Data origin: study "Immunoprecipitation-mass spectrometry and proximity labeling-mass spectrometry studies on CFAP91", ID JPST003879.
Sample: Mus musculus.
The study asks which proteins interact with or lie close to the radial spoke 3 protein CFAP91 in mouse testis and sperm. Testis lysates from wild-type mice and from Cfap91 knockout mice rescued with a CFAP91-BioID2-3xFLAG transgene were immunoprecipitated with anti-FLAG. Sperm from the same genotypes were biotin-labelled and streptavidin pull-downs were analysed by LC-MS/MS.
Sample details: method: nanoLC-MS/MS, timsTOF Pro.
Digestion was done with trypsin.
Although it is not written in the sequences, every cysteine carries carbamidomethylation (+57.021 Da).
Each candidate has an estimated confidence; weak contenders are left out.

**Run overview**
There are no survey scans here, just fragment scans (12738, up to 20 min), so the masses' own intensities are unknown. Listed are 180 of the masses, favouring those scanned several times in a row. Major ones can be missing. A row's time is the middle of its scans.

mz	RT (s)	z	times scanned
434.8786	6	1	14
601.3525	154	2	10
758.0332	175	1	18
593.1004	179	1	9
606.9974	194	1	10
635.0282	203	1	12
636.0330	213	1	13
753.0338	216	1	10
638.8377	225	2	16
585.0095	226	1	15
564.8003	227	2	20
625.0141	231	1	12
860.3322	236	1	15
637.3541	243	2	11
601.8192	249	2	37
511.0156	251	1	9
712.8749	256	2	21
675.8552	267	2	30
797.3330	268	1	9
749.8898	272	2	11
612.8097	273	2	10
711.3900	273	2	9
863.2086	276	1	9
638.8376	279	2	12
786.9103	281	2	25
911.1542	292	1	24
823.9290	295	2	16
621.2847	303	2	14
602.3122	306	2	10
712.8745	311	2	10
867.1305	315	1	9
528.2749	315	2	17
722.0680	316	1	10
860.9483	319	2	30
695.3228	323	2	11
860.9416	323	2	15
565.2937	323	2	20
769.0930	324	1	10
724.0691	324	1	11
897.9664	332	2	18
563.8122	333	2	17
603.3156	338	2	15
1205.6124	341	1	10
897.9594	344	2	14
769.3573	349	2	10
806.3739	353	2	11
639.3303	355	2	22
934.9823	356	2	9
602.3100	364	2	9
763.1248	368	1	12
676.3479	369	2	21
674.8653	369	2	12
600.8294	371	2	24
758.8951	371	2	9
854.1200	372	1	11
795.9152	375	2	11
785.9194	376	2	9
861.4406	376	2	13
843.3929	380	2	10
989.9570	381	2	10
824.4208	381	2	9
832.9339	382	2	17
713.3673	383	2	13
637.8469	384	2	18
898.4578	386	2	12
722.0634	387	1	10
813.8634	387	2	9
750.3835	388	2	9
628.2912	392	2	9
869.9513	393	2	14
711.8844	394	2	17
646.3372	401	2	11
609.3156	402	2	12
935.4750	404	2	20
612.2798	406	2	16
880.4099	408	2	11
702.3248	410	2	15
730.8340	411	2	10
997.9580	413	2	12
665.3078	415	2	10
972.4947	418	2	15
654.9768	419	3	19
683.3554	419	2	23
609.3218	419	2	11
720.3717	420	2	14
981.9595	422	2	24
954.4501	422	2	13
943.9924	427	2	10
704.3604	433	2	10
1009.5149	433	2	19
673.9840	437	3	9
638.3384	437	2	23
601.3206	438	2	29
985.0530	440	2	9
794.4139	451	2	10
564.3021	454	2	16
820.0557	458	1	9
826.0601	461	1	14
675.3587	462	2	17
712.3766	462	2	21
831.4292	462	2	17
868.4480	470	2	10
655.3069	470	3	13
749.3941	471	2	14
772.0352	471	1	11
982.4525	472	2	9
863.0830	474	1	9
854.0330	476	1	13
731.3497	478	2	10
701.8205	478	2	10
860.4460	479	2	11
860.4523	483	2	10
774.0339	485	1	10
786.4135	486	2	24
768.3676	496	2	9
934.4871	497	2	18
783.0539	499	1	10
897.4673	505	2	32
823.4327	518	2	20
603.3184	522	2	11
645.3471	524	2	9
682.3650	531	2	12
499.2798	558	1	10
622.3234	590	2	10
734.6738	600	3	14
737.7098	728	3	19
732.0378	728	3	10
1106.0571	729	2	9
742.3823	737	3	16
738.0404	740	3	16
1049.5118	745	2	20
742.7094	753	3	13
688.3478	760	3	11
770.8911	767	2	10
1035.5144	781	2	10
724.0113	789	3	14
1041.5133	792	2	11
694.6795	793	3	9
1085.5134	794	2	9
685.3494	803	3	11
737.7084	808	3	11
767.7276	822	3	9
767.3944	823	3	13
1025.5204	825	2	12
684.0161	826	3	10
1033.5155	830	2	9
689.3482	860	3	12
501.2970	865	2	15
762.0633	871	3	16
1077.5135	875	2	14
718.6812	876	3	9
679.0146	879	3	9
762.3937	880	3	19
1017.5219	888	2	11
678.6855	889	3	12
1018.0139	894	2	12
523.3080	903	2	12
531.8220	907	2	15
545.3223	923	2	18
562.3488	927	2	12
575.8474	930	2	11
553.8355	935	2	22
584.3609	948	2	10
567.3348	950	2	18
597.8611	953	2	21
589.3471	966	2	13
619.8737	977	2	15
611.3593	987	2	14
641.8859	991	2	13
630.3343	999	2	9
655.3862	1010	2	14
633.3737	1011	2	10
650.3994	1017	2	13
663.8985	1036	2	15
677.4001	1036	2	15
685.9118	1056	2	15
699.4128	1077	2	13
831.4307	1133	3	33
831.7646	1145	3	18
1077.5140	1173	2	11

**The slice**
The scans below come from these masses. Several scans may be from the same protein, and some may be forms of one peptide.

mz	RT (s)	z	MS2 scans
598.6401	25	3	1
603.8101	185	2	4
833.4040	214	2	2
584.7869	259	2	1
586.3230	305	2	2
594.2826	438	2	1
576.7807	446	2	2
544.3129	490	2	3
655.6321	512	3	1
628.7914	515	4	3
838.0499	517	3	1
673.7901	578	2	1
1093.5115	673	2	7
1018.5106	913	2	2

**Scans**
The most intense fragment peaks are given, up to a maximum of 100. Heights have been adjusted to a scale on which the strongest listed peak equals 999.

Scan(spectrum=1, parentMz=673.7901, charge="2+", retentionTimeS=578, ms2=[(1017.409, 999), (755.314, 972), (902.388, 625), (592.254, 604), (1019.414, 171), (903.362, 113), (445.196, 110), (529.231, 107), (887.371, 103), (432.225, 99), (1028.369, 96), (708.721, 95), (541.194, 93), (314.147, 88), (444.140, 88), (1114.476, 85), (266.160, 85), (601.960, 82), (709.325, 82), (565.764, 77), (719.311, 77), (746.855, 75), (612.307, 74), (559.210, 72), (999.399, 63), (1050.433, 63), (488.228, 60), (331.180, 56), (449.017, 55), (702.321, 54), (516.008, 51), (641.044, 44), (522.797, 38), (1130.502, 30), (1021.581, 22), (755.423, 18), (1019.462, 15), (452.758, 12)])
Fragment assignments: 432.225: y3 | 445.196: b4 | 565.764: y8^2 | 592.254: b5 | 755.314: b6 | 902.388: y6 | 999.399: y7-H2O | 1017.409: y7 | 1130.502: y8
What it could be:
#1 DTLDFYCQER - 99%
Source protein: Tektin-like protein 1 (Tektl1, Q9D4K7)

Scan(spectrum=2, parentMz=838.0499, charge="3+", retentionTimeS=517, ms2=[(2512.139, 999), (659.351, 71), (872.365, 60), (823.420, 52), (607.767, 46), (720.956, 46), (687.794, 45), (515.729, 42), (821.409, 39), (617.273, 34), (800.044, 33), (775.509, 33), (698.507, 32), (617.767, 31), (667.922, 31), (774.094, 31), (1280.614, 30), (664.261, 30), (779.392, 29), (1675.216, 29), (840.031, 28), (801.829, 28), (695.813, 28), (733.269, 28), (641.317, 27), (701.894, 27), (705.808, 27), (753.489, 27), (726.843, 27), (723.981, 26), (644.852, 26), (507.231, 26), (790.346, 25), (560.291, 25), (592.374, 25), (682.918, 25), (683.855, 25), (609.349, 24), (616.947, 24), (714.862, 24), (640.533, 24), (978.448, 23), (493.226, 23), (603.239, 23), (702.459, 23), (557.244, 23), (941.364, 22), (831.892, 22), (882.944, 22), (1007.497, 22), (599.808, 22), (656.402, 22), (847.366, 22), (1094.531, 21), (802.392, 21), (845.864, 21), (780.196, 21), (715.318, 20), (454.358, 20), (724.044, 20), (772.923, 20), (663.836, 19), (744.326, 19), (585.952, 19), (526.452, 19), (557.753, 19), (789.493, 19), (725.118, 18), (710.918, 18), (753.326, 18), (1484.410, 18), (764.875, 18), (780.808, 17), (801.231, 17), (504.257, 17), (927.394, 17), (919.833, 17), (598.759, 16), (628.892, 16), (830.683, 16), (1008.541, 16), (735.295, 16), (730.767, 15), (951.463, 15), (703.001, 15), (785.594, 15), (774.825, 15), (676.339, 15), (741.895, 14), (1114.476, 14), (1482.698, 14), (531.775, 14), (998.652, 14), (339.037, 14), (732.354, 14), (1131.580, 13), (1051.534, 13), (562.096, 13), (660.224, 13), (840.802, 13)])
Fragment assignments: 504.257: y10^2 | 515.729: b9^2 | 557.244: b10-H2O^2 | 607.767: b11-H2O^2 | 659.351: y7 | 664.261: b5 | 735.295: b6 | 744.326: b13-H2O^2 | 753.326: b13^2 | 845.864: b15^2 | 872.365: b7 | 927.394: b16^2 | 1007.497: y10 | 1094.531: y11 | 1114.476: b10-NH3 | 1280.614: y12 | 1482.698: y14 | 2512.139: p
What it could be:
#1 N[+0.9840]NYRN[+0.9840]AHSATTWSGQYVGGAEAR - 35%
#2 NN[+0.9840]YRN[+0.9840]AHSATTWSGQYVGGAEAR - 30%
#3 N[+0.9840]N[+0.9840]YRNAHSATTWSGQYVGGAEAR - 20%
The peaks do not settle the modification site.
Source protein: Streptavidin (P22629, Streptomyces avidinii), a common contaminant

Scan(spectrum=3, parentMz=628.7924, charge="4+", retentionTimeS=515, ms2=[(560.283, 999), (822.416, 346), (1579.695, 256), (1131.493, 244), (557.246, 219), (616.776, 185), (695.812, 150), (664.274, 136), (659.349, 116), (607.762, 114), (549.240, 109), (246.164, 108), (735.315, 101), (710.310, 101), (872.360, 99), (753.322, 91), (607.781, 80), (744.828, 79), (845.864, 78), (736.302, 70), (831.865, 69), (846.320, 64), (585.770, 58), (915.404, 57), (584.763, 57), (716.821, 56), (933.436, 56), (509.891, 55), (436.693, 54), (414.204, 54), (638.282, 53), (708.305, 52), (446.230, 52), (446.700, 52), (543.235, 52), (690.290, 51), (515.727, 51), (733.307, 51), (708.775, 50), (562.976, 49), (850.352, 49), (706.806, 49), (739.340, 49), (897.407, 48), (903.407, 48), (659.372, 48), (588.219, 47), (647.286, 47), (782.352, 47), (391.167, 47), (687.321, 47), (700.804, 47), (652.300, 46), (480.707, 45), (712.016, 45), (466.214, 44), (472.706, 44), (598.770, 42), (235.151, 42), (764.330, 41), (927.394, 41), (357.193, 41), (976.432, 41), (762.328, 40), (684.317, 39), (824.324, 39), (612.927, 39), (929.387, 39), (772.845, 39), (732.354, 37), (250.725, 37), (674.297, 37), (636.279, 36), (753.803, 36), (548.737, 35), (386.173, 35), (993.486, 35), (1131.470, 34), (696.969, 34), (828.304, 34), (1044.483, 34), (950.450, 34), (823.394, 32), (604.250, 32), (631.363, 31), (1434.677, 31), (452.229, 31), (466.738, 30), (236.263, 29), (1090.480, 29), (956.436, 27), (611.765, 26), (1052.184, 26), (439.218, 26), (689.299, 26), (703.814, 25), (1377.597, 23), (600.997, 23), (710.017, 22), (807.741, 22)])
Fragment assignments: 357.193: y3-H2O | 436.693: b7^2 | 446.230: y4 | 466.738: y9-H2O^2 | 515.727: b9^2 | 549.240: b4 | 557.246: b10-H2O^2 | 560.283: y6 | 607.762: b11-H2O^2 | 616.776: b11^2 | 636.279: a5 | 659.349: y7 | 664.274: b5 | 700.804: b12-H2O^2 | 735.315: b6 | 744.828: b13-NH3^2 | 753.322: b13^2 | 772.845: b14-H2O^2 | 822.416: y8 | 845.864: b15^2 | 872.360: b7 | 927.394: b16^2 | 933.436: y9-NH3 | 1131.493: b10
What it could be:
#1 N[+0.9840]NYRN[+0.9840]AHSATTWSGQYVGGAEAR - 50%
#2 NN[+0.9840]YRN[+0.9840]AHSATTWSGQYVGGAEAR - 35%
#3 N[+0.9840]N[+0.9840]YRNAHSATTWSGQYVGGAEAR - 10%
The peaks do not settle the modification site.
Source protein: Streptavidin (P22629, Streptomyces avidinii), a common contaminant

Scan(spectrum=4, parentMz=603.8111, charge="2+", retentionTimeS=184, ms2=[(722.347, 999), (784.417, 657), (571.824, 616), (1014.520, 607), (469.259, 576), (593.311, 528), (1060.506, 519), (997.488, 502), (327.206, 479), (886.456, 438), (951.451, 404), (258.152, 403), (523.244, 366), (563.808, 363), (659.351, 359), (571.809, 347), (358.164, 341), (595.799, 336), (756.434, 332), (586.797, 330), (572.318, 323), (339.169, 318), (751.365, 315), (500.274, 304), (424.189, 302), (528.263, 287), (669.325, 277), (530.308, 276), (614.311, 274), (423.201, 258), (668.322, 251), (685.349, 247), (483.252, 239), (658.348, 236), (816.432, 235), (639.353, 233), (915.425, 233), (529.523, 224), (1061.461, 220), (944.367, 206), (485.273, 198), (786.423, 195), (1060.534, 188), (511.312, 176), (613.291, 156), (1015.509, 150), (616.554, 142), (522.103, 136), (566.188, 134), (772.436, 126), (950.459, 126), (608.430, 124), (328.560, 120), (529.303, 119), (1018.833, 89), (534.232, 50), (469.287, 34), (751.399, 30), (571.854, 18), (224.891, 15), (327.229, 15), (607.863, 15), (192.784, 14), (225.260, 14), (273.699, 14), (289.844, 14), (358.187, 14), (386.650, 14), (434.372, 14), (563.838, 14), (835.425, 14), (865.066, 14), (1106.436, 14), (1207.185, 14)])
Fragment assignments: 358.164: int DIE | 485.273: b4 | 529.303: y5-CH4SO | 571.809: p-CH4SO^2 | 614.311: b5 | 668.322: b6-NH3 | 685.349: b6 | 722.347: y6 | 784.417: b7 | 835.425: y7 | 886.456: y8-CH4SO | 950.459: y8 | 1014.520: y9-CH4SO | 1060.506: b9 | 1061.461: y9-NH3
What it could be:
#1 KQDIEAVM[+15.9949]EK - 98%
Source protein: Golgi-associated RAB2B interactor protein 3 (Garin3, Q5STT6)

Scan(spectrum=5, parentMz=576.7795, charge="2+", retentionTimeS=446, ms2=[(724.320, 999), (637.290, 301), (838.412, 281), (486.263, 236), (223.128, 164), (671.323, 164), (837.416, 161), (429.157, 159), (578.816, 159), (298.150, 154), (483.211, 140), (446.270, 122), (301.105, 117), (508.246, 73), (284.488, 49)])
Fragment assignments: 508.246: y4 | 637.290: y5 | 724.320: y6 | 837.416: y7
What it could be:
#1 DTVISETMEK - 90%
Source protein: Golgi-associated RAB2B interactor protein 3 (Garin3, Q5STT6)

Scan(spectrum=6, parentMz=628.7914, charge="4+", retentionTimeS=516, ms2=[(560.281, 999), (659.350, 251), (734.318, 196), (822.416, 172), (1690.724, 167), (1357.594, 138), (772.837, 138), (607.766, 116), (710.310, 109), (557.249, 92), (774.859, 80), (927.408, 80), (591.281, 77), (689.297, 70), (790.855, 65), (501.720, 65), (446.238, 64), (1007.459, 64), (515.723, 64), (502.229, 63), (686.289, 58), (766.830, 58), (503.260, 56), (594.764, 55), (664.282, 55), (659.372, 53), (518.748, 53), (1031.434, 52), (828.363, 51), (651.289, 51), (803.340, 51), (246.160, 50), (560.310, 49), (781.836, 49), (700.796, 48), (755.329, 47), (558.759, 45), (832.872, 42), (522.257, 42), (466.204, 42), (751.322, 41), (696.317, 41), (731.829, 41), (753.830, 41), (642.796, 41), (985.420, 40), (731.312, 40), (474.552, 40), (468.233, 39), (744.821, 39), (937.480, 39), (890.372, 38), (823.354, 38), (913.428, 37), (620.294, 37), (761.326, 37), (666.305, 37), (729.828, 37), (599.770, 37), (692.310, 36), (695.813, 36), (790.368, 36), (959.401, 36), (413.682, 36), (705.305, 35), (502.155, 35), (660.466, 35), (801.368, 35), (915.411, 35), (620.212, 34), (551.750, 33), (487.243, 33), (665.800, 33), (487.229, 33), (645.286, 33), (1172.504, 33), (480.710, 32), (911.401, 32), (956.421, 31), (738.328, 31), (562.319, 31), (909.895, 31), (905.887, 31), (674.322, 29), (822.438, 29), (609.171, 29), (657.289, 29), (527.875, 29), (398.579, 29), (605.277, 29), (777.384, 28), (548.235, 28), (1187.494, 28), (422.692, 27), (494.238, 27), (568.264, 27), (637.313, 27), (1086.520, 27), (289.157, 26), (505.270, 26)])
Fragment assignments: 246.160: y2 | 446.238: y4 | 503.260: y5 | 515.723: b9^2 | 557.249: b10-H2O^2 | 560.281: y6 | 607.766: b11-H2O^2 | 659.350: y7 | 744.821: b13-NH3^2 | 772.837: b14-H2O^2 | 777.384: y15^2 | 781.836: b14^2 | 822.416: y8 | 927.408: b16^2 | 959.401: b8 | 1690.724: b15
What it could be:
#1 N[+0.9840]NYRN[+0.9840]AHSATTWSGQYVGGAEAR - 35%
#2 N[+0.9840]N[+0.9840]YRNAHSATTWSGQYVGGAEAR - 25%
#3 NN[+0.9840]YRN[+0.9840]AHSATTWSGQYVGGAEAR - 20%
The peaks do not settle the modification site.
Source protein: Streptavidin (P22629, Streptomyces avidinii), a common contaminant

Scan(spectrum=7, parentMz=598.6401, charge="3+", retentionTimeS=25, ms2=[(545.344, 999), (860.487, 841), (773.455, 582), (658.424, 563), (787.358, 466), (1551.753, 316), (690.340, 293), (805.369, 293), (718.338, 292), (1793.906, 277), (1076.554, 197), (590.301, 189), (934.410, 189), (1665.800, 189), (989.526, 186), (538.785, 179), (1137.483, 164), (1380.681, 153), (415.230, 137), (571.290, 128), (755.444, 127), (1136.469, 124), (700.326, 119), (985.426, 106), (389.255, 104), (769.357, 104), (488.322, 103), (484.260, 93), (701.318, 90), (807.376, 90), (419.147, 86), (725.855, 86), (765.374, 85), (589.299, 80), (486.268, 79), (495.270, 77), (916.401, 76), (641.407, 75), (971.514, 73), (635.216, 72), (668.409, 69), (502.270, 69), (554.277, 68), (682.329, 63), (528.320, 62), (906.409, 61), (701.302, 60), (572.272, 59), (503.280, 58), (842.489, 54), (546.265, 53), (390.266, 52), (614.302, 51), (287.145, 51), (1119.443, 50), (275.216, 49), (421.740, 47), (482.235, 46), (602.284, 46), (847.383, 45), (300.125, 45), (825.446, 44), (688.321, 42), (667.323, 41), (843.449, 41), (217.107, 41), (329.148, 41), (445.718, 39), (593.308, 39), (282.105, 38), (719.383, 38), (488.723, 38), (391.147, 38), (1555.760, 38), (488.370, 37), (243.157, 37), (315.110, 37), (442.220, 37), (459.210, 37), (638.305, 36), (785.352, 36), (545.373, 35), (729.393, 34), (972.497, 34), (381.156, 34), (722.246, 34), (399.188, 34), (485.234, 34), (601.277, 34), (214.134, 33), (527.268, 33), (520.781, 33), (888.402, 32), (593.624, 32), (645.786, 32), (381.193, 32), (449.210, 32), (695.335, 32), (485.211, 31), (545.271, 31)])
Fragment assignments: 389.255: y3 | 391.147: int SSES | 415.230: b4 | 421.740: y8-H2O^2 | 484.260: b5-H2O | 485.234: b5-NH3 | 486.268: y9-H2O^2 | 488.322: y4 | 495.270: y9^2 | 502.270: b5 | 528.320: y5-NH3 | 538.785: y10^2 | 545.344: y5 | 571.290: b6-H2O | 572.272: b6-NH3 | 589.299: b6 | 638.305: y12-NH3^2 | 641.407: y6-NH3 | 658.424: y6 | 690.340: y13^2 | 700.326: b7-H2O | 701.318: b7-NH3 | 718.338: b7 | 725.855: y14^2 | 755.444: y7-H2O | 773.455: y7 | 787.358: b8-H2O | 805.369: b8 | 842.489: y8-H2O | 843.449: y8-NH3 | 860.487: y8 | 916.401: b9-H2O | 934.410: b9 | 971.514: y9-H2O | 972.497: y9-NH3 | 989.526: y9 | 1076.554: y10 | 1119.443: b11-NH3 | 1136.469: b11 | 1551.753: y15 | 1665.800: y16
What it could be:
#1 KNTASSESESDLGVNKK - 99%
Source protein: Cylicin-1 (Cylc1, A0A1B0GR13)

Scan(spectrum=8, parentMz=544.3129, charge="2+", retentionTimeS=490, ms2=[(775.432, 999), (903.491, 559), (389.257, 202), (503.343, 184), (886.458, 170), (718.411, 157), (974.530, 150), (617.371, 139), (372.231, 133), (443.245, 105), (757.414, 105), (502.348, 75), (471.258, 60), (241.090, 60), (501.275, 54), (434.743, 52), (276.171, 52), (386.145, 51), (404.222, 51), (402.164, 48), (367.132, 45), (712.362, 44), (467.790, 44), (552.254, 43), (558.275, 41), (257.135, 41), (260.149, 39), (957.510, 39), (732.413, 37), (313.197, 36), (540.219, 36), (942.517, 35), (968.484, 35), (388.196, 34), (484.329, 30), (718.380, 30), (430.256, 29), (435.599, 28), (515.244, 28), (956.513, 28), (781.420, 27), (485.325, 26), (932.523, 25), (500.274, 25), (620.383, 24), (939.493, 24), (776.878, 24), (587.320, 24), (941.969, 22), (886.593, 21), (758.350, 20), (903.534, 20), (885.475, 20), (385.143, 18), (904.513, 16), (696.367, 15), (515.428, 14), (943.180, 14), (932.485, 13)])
Fragment assignments: 276.171: y2 | 372.231: y3-NH3 | 389.257: y3 | 402.164: int QGTD | 443.245: y8-H2O^2 | 471.258: b5 | 484.329: y4-H2O | 617.371: y5 | 718.411: y6 | 757.414: y7-H2O | 775.432: y7 | 885.475: y8-H2O | 886.458: y8-NH3 | 903.491: y8 | 956.513: y9-H2O | 957.510: y9-NH3 | 974.530: y9
What it could be:
#1 LAQGTDLLTR - 99%
Source protein: Tektin-like protein 1 (Tektl1, Q9D4K7)

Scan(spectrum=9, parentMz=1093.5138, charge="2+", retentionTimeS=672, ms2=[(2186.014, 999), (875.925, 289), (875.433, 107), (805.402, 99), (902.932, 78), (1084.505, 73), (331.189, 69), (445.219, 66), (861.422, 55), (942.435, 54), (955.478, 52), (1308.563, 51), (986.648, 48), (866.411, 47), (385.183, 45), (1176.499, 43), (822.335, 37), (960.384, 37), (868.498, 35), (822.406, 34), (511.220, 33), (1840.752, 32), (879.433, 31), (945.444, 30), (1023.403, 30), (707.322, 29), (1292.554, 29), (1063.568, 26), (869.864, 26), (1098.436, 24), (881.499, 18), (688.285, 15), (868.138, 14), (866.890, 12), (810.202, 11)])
Fragment assignments: -
What it could be: unknown

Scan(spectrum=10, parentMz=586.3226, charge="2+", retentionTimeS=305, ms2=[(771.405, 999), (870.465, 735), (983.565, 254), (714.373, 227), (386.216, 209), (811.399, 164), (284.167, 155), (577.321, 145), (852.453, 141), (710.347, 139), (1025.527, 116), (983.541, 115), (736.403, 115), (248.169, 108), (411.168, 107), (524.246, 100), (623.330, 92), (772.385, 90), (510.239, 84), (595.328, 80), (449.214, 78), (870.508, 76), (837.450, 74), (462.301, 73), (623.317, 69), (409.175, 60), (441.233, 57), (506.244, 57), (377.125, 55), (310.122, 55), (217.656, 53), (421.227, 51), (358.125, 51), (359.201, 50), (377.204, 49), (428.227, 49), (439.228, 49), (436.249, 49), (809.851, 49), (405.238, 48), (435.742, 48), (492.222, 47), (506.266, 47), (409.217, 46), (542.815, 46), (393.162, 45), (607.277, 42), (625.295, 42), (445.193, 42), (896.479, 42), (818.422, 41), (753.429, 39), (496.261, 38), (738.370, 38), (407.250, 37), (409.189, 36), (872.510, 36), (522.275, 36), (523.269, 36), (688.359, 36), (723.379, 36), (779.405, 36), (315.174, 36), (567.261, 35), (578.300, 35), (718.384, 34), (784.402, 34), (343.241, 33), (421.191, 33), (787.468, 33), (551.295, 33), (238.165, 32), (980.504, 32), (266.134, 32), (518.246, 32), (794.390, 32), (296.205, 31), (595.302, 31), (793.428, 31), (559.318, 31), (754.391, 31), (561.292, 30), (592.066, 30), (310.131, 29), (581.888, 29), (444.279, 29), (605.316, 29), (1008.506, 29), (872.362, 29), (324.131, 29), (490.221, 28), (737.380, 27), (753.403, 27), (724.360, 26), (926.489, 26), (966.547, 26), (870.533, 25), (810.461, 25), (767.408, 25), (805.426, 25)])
Fragment assignments: 377.204: y7-H2O^2 | 435.742: y8^2 | 444.279: y4-H2O | 462.301: y4 | 559.318: y5-H2O | 577.321: y5 | 595.328: b6 | 710.347: b7 | 714.373: y6 | 753.403: y7-H2O | 771.405: y7 | 811.399: b8 | 852.453: y8-H2O | 870.465: y8 | 983.541: y9 | 1025.527: b10
What it could be:
#1 STLVGHDTLTK - 75%

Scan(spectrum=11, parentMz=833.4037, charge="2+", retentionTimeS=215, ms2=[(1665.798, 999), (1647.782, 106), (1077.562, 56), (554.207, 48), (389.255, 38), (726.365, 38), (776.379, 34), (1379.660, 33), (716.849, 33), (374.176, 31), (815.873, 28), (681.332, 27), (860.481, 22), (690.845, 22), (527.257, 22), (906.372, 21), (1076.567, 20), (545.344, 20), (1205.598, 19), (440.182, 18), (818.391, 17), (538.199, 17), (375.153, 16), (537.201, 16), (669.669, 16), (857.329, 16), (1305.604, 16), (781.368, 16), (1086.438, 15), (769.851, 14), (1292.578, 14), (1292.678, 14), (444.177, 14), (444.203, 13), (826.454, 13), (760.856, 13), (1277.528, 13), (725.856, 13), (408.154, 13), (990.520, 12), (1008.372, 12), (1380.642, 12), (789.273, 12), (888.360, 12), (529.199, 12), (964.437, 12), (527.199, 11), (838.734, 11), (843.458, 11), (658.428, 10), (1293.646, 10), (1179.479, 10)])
Compared with scan 7, this peptide measures about 128.11 Da lighter. Shared peaks include scan 7's y3, y5, y6, y8, y10 and y14^2. Moved by the same mass: that scan's b11 to 1008.372 (b10 here).
Fragment assignments: 389.255: y3 | 444.177: b5-NH3 | 545.344: y5 | 658.428: y6 | 681.332: y13-H2O^2 | 716.849: y14-H2O^2 | 725.856: y14^2 | 776.379: y15^2 | 843.458: y8-NH3 | 860.481: y8 | 1008.372: b10 | 1076.567: y10 | 1205.598: y11 | 1277.528: b13 | 1379.660: y13 | 1665.798: p
What it could be:
#1 NTASSESESDLGVNKK - 99%
Source protein: Cylicin-1 (Cylc1, A0A1B0GR13)

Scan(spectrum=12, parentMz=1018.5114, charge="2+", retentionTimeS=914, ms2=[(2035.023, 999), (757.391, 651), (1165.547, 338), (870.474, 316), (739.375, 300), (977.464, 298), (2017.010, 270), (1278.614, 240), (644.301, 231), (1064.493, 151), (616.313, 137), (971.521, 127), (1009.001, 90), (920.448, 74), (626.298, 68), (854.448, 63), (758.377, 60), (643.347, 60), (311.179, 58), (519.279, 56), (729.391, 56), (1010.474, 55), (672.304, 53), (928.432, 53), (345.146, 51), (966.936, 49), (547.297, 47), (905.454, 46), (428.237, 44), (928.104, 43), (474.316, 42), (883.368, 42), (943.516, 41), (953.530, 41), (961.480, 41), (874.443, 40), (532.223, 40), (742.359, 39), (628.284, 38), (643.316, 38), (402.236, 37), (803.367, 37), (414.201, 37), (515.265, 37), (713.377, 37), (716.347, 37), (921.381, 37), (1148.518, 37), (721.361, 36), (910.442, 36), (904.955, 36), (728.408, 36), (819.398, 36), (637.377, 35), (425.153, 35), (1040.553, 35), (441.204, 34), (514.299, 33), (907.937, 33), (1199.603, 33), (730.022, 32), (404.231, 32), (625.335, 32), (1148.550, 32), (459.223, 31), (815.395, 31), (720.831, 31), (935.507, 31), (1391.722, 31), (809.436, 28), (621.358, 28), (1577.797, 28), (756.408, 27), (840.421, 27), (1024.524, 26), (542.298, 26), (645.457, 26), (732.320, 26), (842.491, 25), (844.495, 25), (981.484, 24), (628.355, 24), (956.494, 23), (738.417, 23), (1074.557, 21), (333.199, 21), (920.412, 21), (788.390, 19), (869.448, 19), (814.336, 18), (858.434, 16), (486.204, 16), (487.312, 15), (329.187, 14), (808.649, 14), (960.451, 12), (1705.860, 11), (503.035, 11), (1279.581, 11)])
Fragment assignments: 404.231: y3 | 441.204: b4-NH3 | 514.299: int WLLT | 616.313: a5 | 626.298: b5-H2O | 644.301: b5 | 729.391: a6 | 739.375: b6-H2O | 757.391: b6 | 819.398: y7 | 870.474: b7 | 920.448: y8 | 960.451: y9-NH3 | 961.480: y17^2 | 971.521: b8 | 977.464: y9 | 1009.001: p-H2O^2 | 1040.553: b9-H2O | 1064.493: y10 | 1148.518: y11-NH3 | 1165.547: y11 | 1199.603: b11-NH3 | 1278.614: y12 | 1391.722: y13 | 1577.797: y14 | 1705.860: y15 | 2035.023: p
What it could be:
#1 IN[+0.9840]TQWLLTSGTTEANAWK isolated at M+1 - 75%
#2 INTQ[+0.9840]WLLTSGTTEANAWK isolated at M+1 - 15%
Source protein: Streptavidin (P22629, Streptomyces avidinii), a common contaminant

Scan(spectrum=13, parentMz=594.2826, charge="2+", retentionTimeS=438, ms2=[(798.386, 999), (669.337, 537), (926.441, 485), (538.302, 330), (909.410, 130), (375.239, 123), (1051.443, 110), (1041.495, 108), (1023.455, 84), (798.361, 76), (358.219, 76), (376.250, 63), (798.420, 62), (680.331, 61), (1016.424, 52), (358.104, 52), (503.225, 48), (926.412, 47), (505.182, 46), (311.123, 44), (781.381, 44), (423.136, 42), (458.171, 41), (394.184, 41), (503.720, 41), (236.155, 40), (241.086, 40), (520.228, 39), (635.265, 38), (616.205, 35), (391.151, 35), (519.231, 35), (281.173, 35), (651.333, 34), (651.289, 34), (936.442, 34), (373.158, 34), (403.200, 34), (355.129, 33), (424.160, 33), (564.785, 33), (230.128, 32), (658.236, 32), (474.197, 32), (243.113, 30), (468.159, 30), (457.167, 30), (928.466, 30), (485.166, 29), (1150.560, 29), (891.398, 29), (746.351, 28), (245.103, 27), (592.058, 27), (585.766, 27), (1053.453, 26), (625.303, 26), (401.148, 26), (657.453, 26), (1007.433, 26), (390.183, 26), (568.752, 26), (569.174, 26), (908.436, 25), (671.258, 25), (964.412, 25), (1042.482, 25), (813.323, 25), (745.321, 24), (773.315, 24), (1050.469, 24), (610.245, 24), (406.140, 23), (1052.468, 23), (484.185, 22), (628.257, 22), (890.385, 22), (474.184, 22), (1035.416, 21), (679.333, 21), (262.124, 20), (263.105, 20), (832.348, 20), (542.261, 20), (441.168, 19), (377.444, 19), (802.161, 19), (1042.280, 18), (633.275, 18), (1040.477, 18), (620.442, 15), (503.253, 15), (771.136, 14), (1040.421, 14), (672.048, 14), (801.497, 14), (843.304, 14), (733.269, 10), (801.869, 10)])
Fragment assignments: 375.239: y3 | 390.183: b3 | 394.184: int MYV | 538.302: y4 | 585.766: p-NH3^2 | 651.333: y5-H2O | 669.337: y5 | 798.386: y6 | 813.323: b6 | 908.436: y7-H2O | 909.410: y7-NH3 | 926.441: y7 | 1023.455: y8-NH3 | 1040.477: y8
What it could be:
#1 FNQEMYVTR - 99%
Source protein: Tektin-like protein 1 (Tektl1, Q9D4K7)

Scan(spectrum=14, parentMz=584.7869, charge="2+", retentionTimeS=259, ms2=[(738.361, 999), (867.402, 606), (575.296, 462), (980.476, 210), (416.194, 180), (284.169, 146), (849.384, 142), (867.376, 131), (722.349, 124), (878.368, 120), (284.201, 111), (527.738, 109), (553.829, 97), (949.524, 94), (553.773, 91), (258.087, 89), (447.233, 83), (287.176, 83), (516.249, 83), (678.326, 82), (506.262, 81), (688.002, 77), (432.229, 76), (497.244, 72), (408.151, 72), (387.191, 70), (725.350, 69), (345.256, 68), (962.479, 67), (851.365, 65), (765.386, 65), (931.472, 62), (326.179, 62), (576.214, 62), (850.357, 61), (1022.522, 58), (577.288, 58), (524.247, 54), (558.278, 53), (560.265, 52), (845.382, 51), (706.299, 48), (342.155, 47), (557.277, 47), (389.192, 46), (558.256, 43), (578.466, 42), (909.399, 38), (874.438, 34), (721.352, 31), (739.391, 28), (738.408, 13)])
Fragment assignments: 447.233: y4 | 557.277: y5-H2O | 558.256: y5-NH3 | 575.296: y5 | 722.349: b6 | 738.361: y6 | 849.384: y7-H2O | 867.402: y7 | 962.479: y8-H2O | 980.476: y8
What it could be:
#1 STLEYQASNR - 99%
Source protein: Sperm microtubule associated protein 2 (Spmap2, Q9JMB1)

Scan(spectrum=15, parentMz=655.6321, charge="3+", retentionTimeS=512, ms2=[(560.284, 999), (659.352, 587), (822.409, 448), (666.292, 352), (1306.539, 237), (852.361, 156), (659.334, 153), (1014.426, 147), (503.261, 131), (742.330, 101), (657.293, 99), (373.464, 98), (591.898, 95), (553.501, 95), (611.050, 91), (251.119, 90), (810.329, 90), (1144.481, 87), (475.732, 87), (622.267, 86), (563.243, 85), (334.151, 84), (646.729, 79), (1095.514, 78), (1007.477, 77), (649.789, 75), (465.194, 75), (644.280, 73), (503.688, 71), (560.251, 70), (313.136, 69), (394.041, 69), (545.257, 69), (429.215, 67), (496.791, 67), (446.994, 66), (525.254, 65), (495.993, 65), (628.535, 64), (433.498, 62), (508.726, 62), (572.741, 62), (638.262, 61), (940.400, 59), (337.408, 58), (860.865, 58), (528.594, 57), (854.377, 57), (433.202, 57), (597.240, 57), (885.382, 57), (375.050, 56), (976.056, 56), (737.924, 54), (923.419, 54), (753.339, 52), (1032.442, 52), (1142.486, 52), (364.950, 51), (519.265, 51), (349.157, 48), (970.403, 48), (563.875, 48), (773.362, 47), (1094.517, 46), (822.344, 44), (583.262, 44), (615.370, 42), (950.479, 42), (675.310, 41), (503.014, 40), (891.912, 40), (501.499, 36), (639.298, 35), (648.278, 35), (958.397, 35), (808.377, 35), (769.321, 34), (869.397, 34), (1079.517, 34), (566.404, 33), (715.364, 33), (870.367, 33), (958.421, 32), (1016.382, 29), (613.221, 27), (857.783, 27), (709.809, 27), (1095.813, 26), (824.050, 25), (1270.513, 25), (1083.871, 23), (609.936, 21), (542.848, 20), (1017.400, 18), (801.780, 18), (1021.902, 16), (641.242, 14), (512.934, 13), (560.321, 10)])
Fragment assignments: 429.215: y4-NH3 | 475.732: y9^2 | 503.261: y5 | 560.284: y6 | 563.243: b11-NH3^2 | 644.280: b12-H2O^2 | 659.352: y7 | 666.292: b7-H2O | 822.409: y8 | 852.361: b8-H2O | 870.367: b8 | 950.479: y9 | 1007.477: y10 | 1014.426: b10 | 1094.517: y11 | 1095.514: y11+i | 1142.486: b11
What it could be:
#1 N[+0.9840]AHSATTWSGQYVGGAEAR isolated at M+1 - 45%
#2 N[+0.9840]AHSATTWSGQ[+0.9840]YVGGAEAR - 40%
The 1 Da shift has two readings: isotope or deamidation.
Source protein: Streptavidin (P22629, Streptomyces avidinii), a common contaminant

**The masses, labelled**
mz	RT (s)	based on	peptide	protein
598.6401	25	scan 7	KNTASSESESDLGVNKK	Cylc1
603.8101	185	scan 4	KQDIEAVM[+15.9949]EK	Garin3
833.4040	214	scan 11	NTASSESESDLGVNKK	Cylc1
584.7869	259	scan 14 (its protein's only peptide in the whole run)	STLEYQASNR	Spmap2 (rests on one peptide)
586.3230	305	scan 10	STLVGHDTLTK (uncertain)	-
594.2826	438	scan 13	FNQEMYVTR	Tektl1
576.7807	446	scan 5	DTVISETMEK	Garin3
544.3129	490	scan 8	LAQGTDLLTR	Tektl1
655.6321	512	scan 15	N[+0.9840]AHSATTWSGQYVGGAEAR isolated at M+1 (uncertain)	Streptavidin (P22629) of Streptomyces avidinii, a contaminant
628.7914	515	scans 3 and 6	N[+0.9840]NYRN[+0.9840]AHSATTWSGQYVGGAEAR (site uncertain)	Streptavidin (P22629) of Streptomyces avidinii, a contaminant
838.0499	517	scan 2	N[+0.9840]NYRN[+0.9840]AHSATTWSGQYVGGAEAR (site uncertain)	Streptavidin (P22629) of Streptomyces avidinii, a contaminant
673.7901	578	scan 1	DTLDFYCQER	Tektl1
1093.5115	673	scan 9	not assigned	-
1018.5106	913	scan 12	IN[+0.9840]TQWLLTSGTTEANAWK isolated at M+1 (uncertain)	Streptavidin (P22629) of Streptomyces avidinii, a contaminant

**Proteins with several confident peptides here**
- Scans 1, 8 and 13: 3 peptides of Tektin-like protein 1 (Tektl1, Q9D4K7). These scans cover residues 232-241, 367-375 and 415-424 of its 499 residues.
- Scans 2, 3, 6, 12 and 15: 3 peptides of Streptavidin (P22629, Streptomyces avidinii), a common contaminant. These scans cover residues 105-145 of its 183 residues.
- Scans 4 and 5: 2 peptides of Golgi-associated RAB2B interactor protein 3 (Garin3, Q5STT6). These scans cover residues 631-640 and 648-657 of its 665 residues.
- Scans 7 and 11: 2 peptides of Cylicin-1 (Cylc1, A0A1B0GR13). These scans cover residues 488-504 of its 642 residues.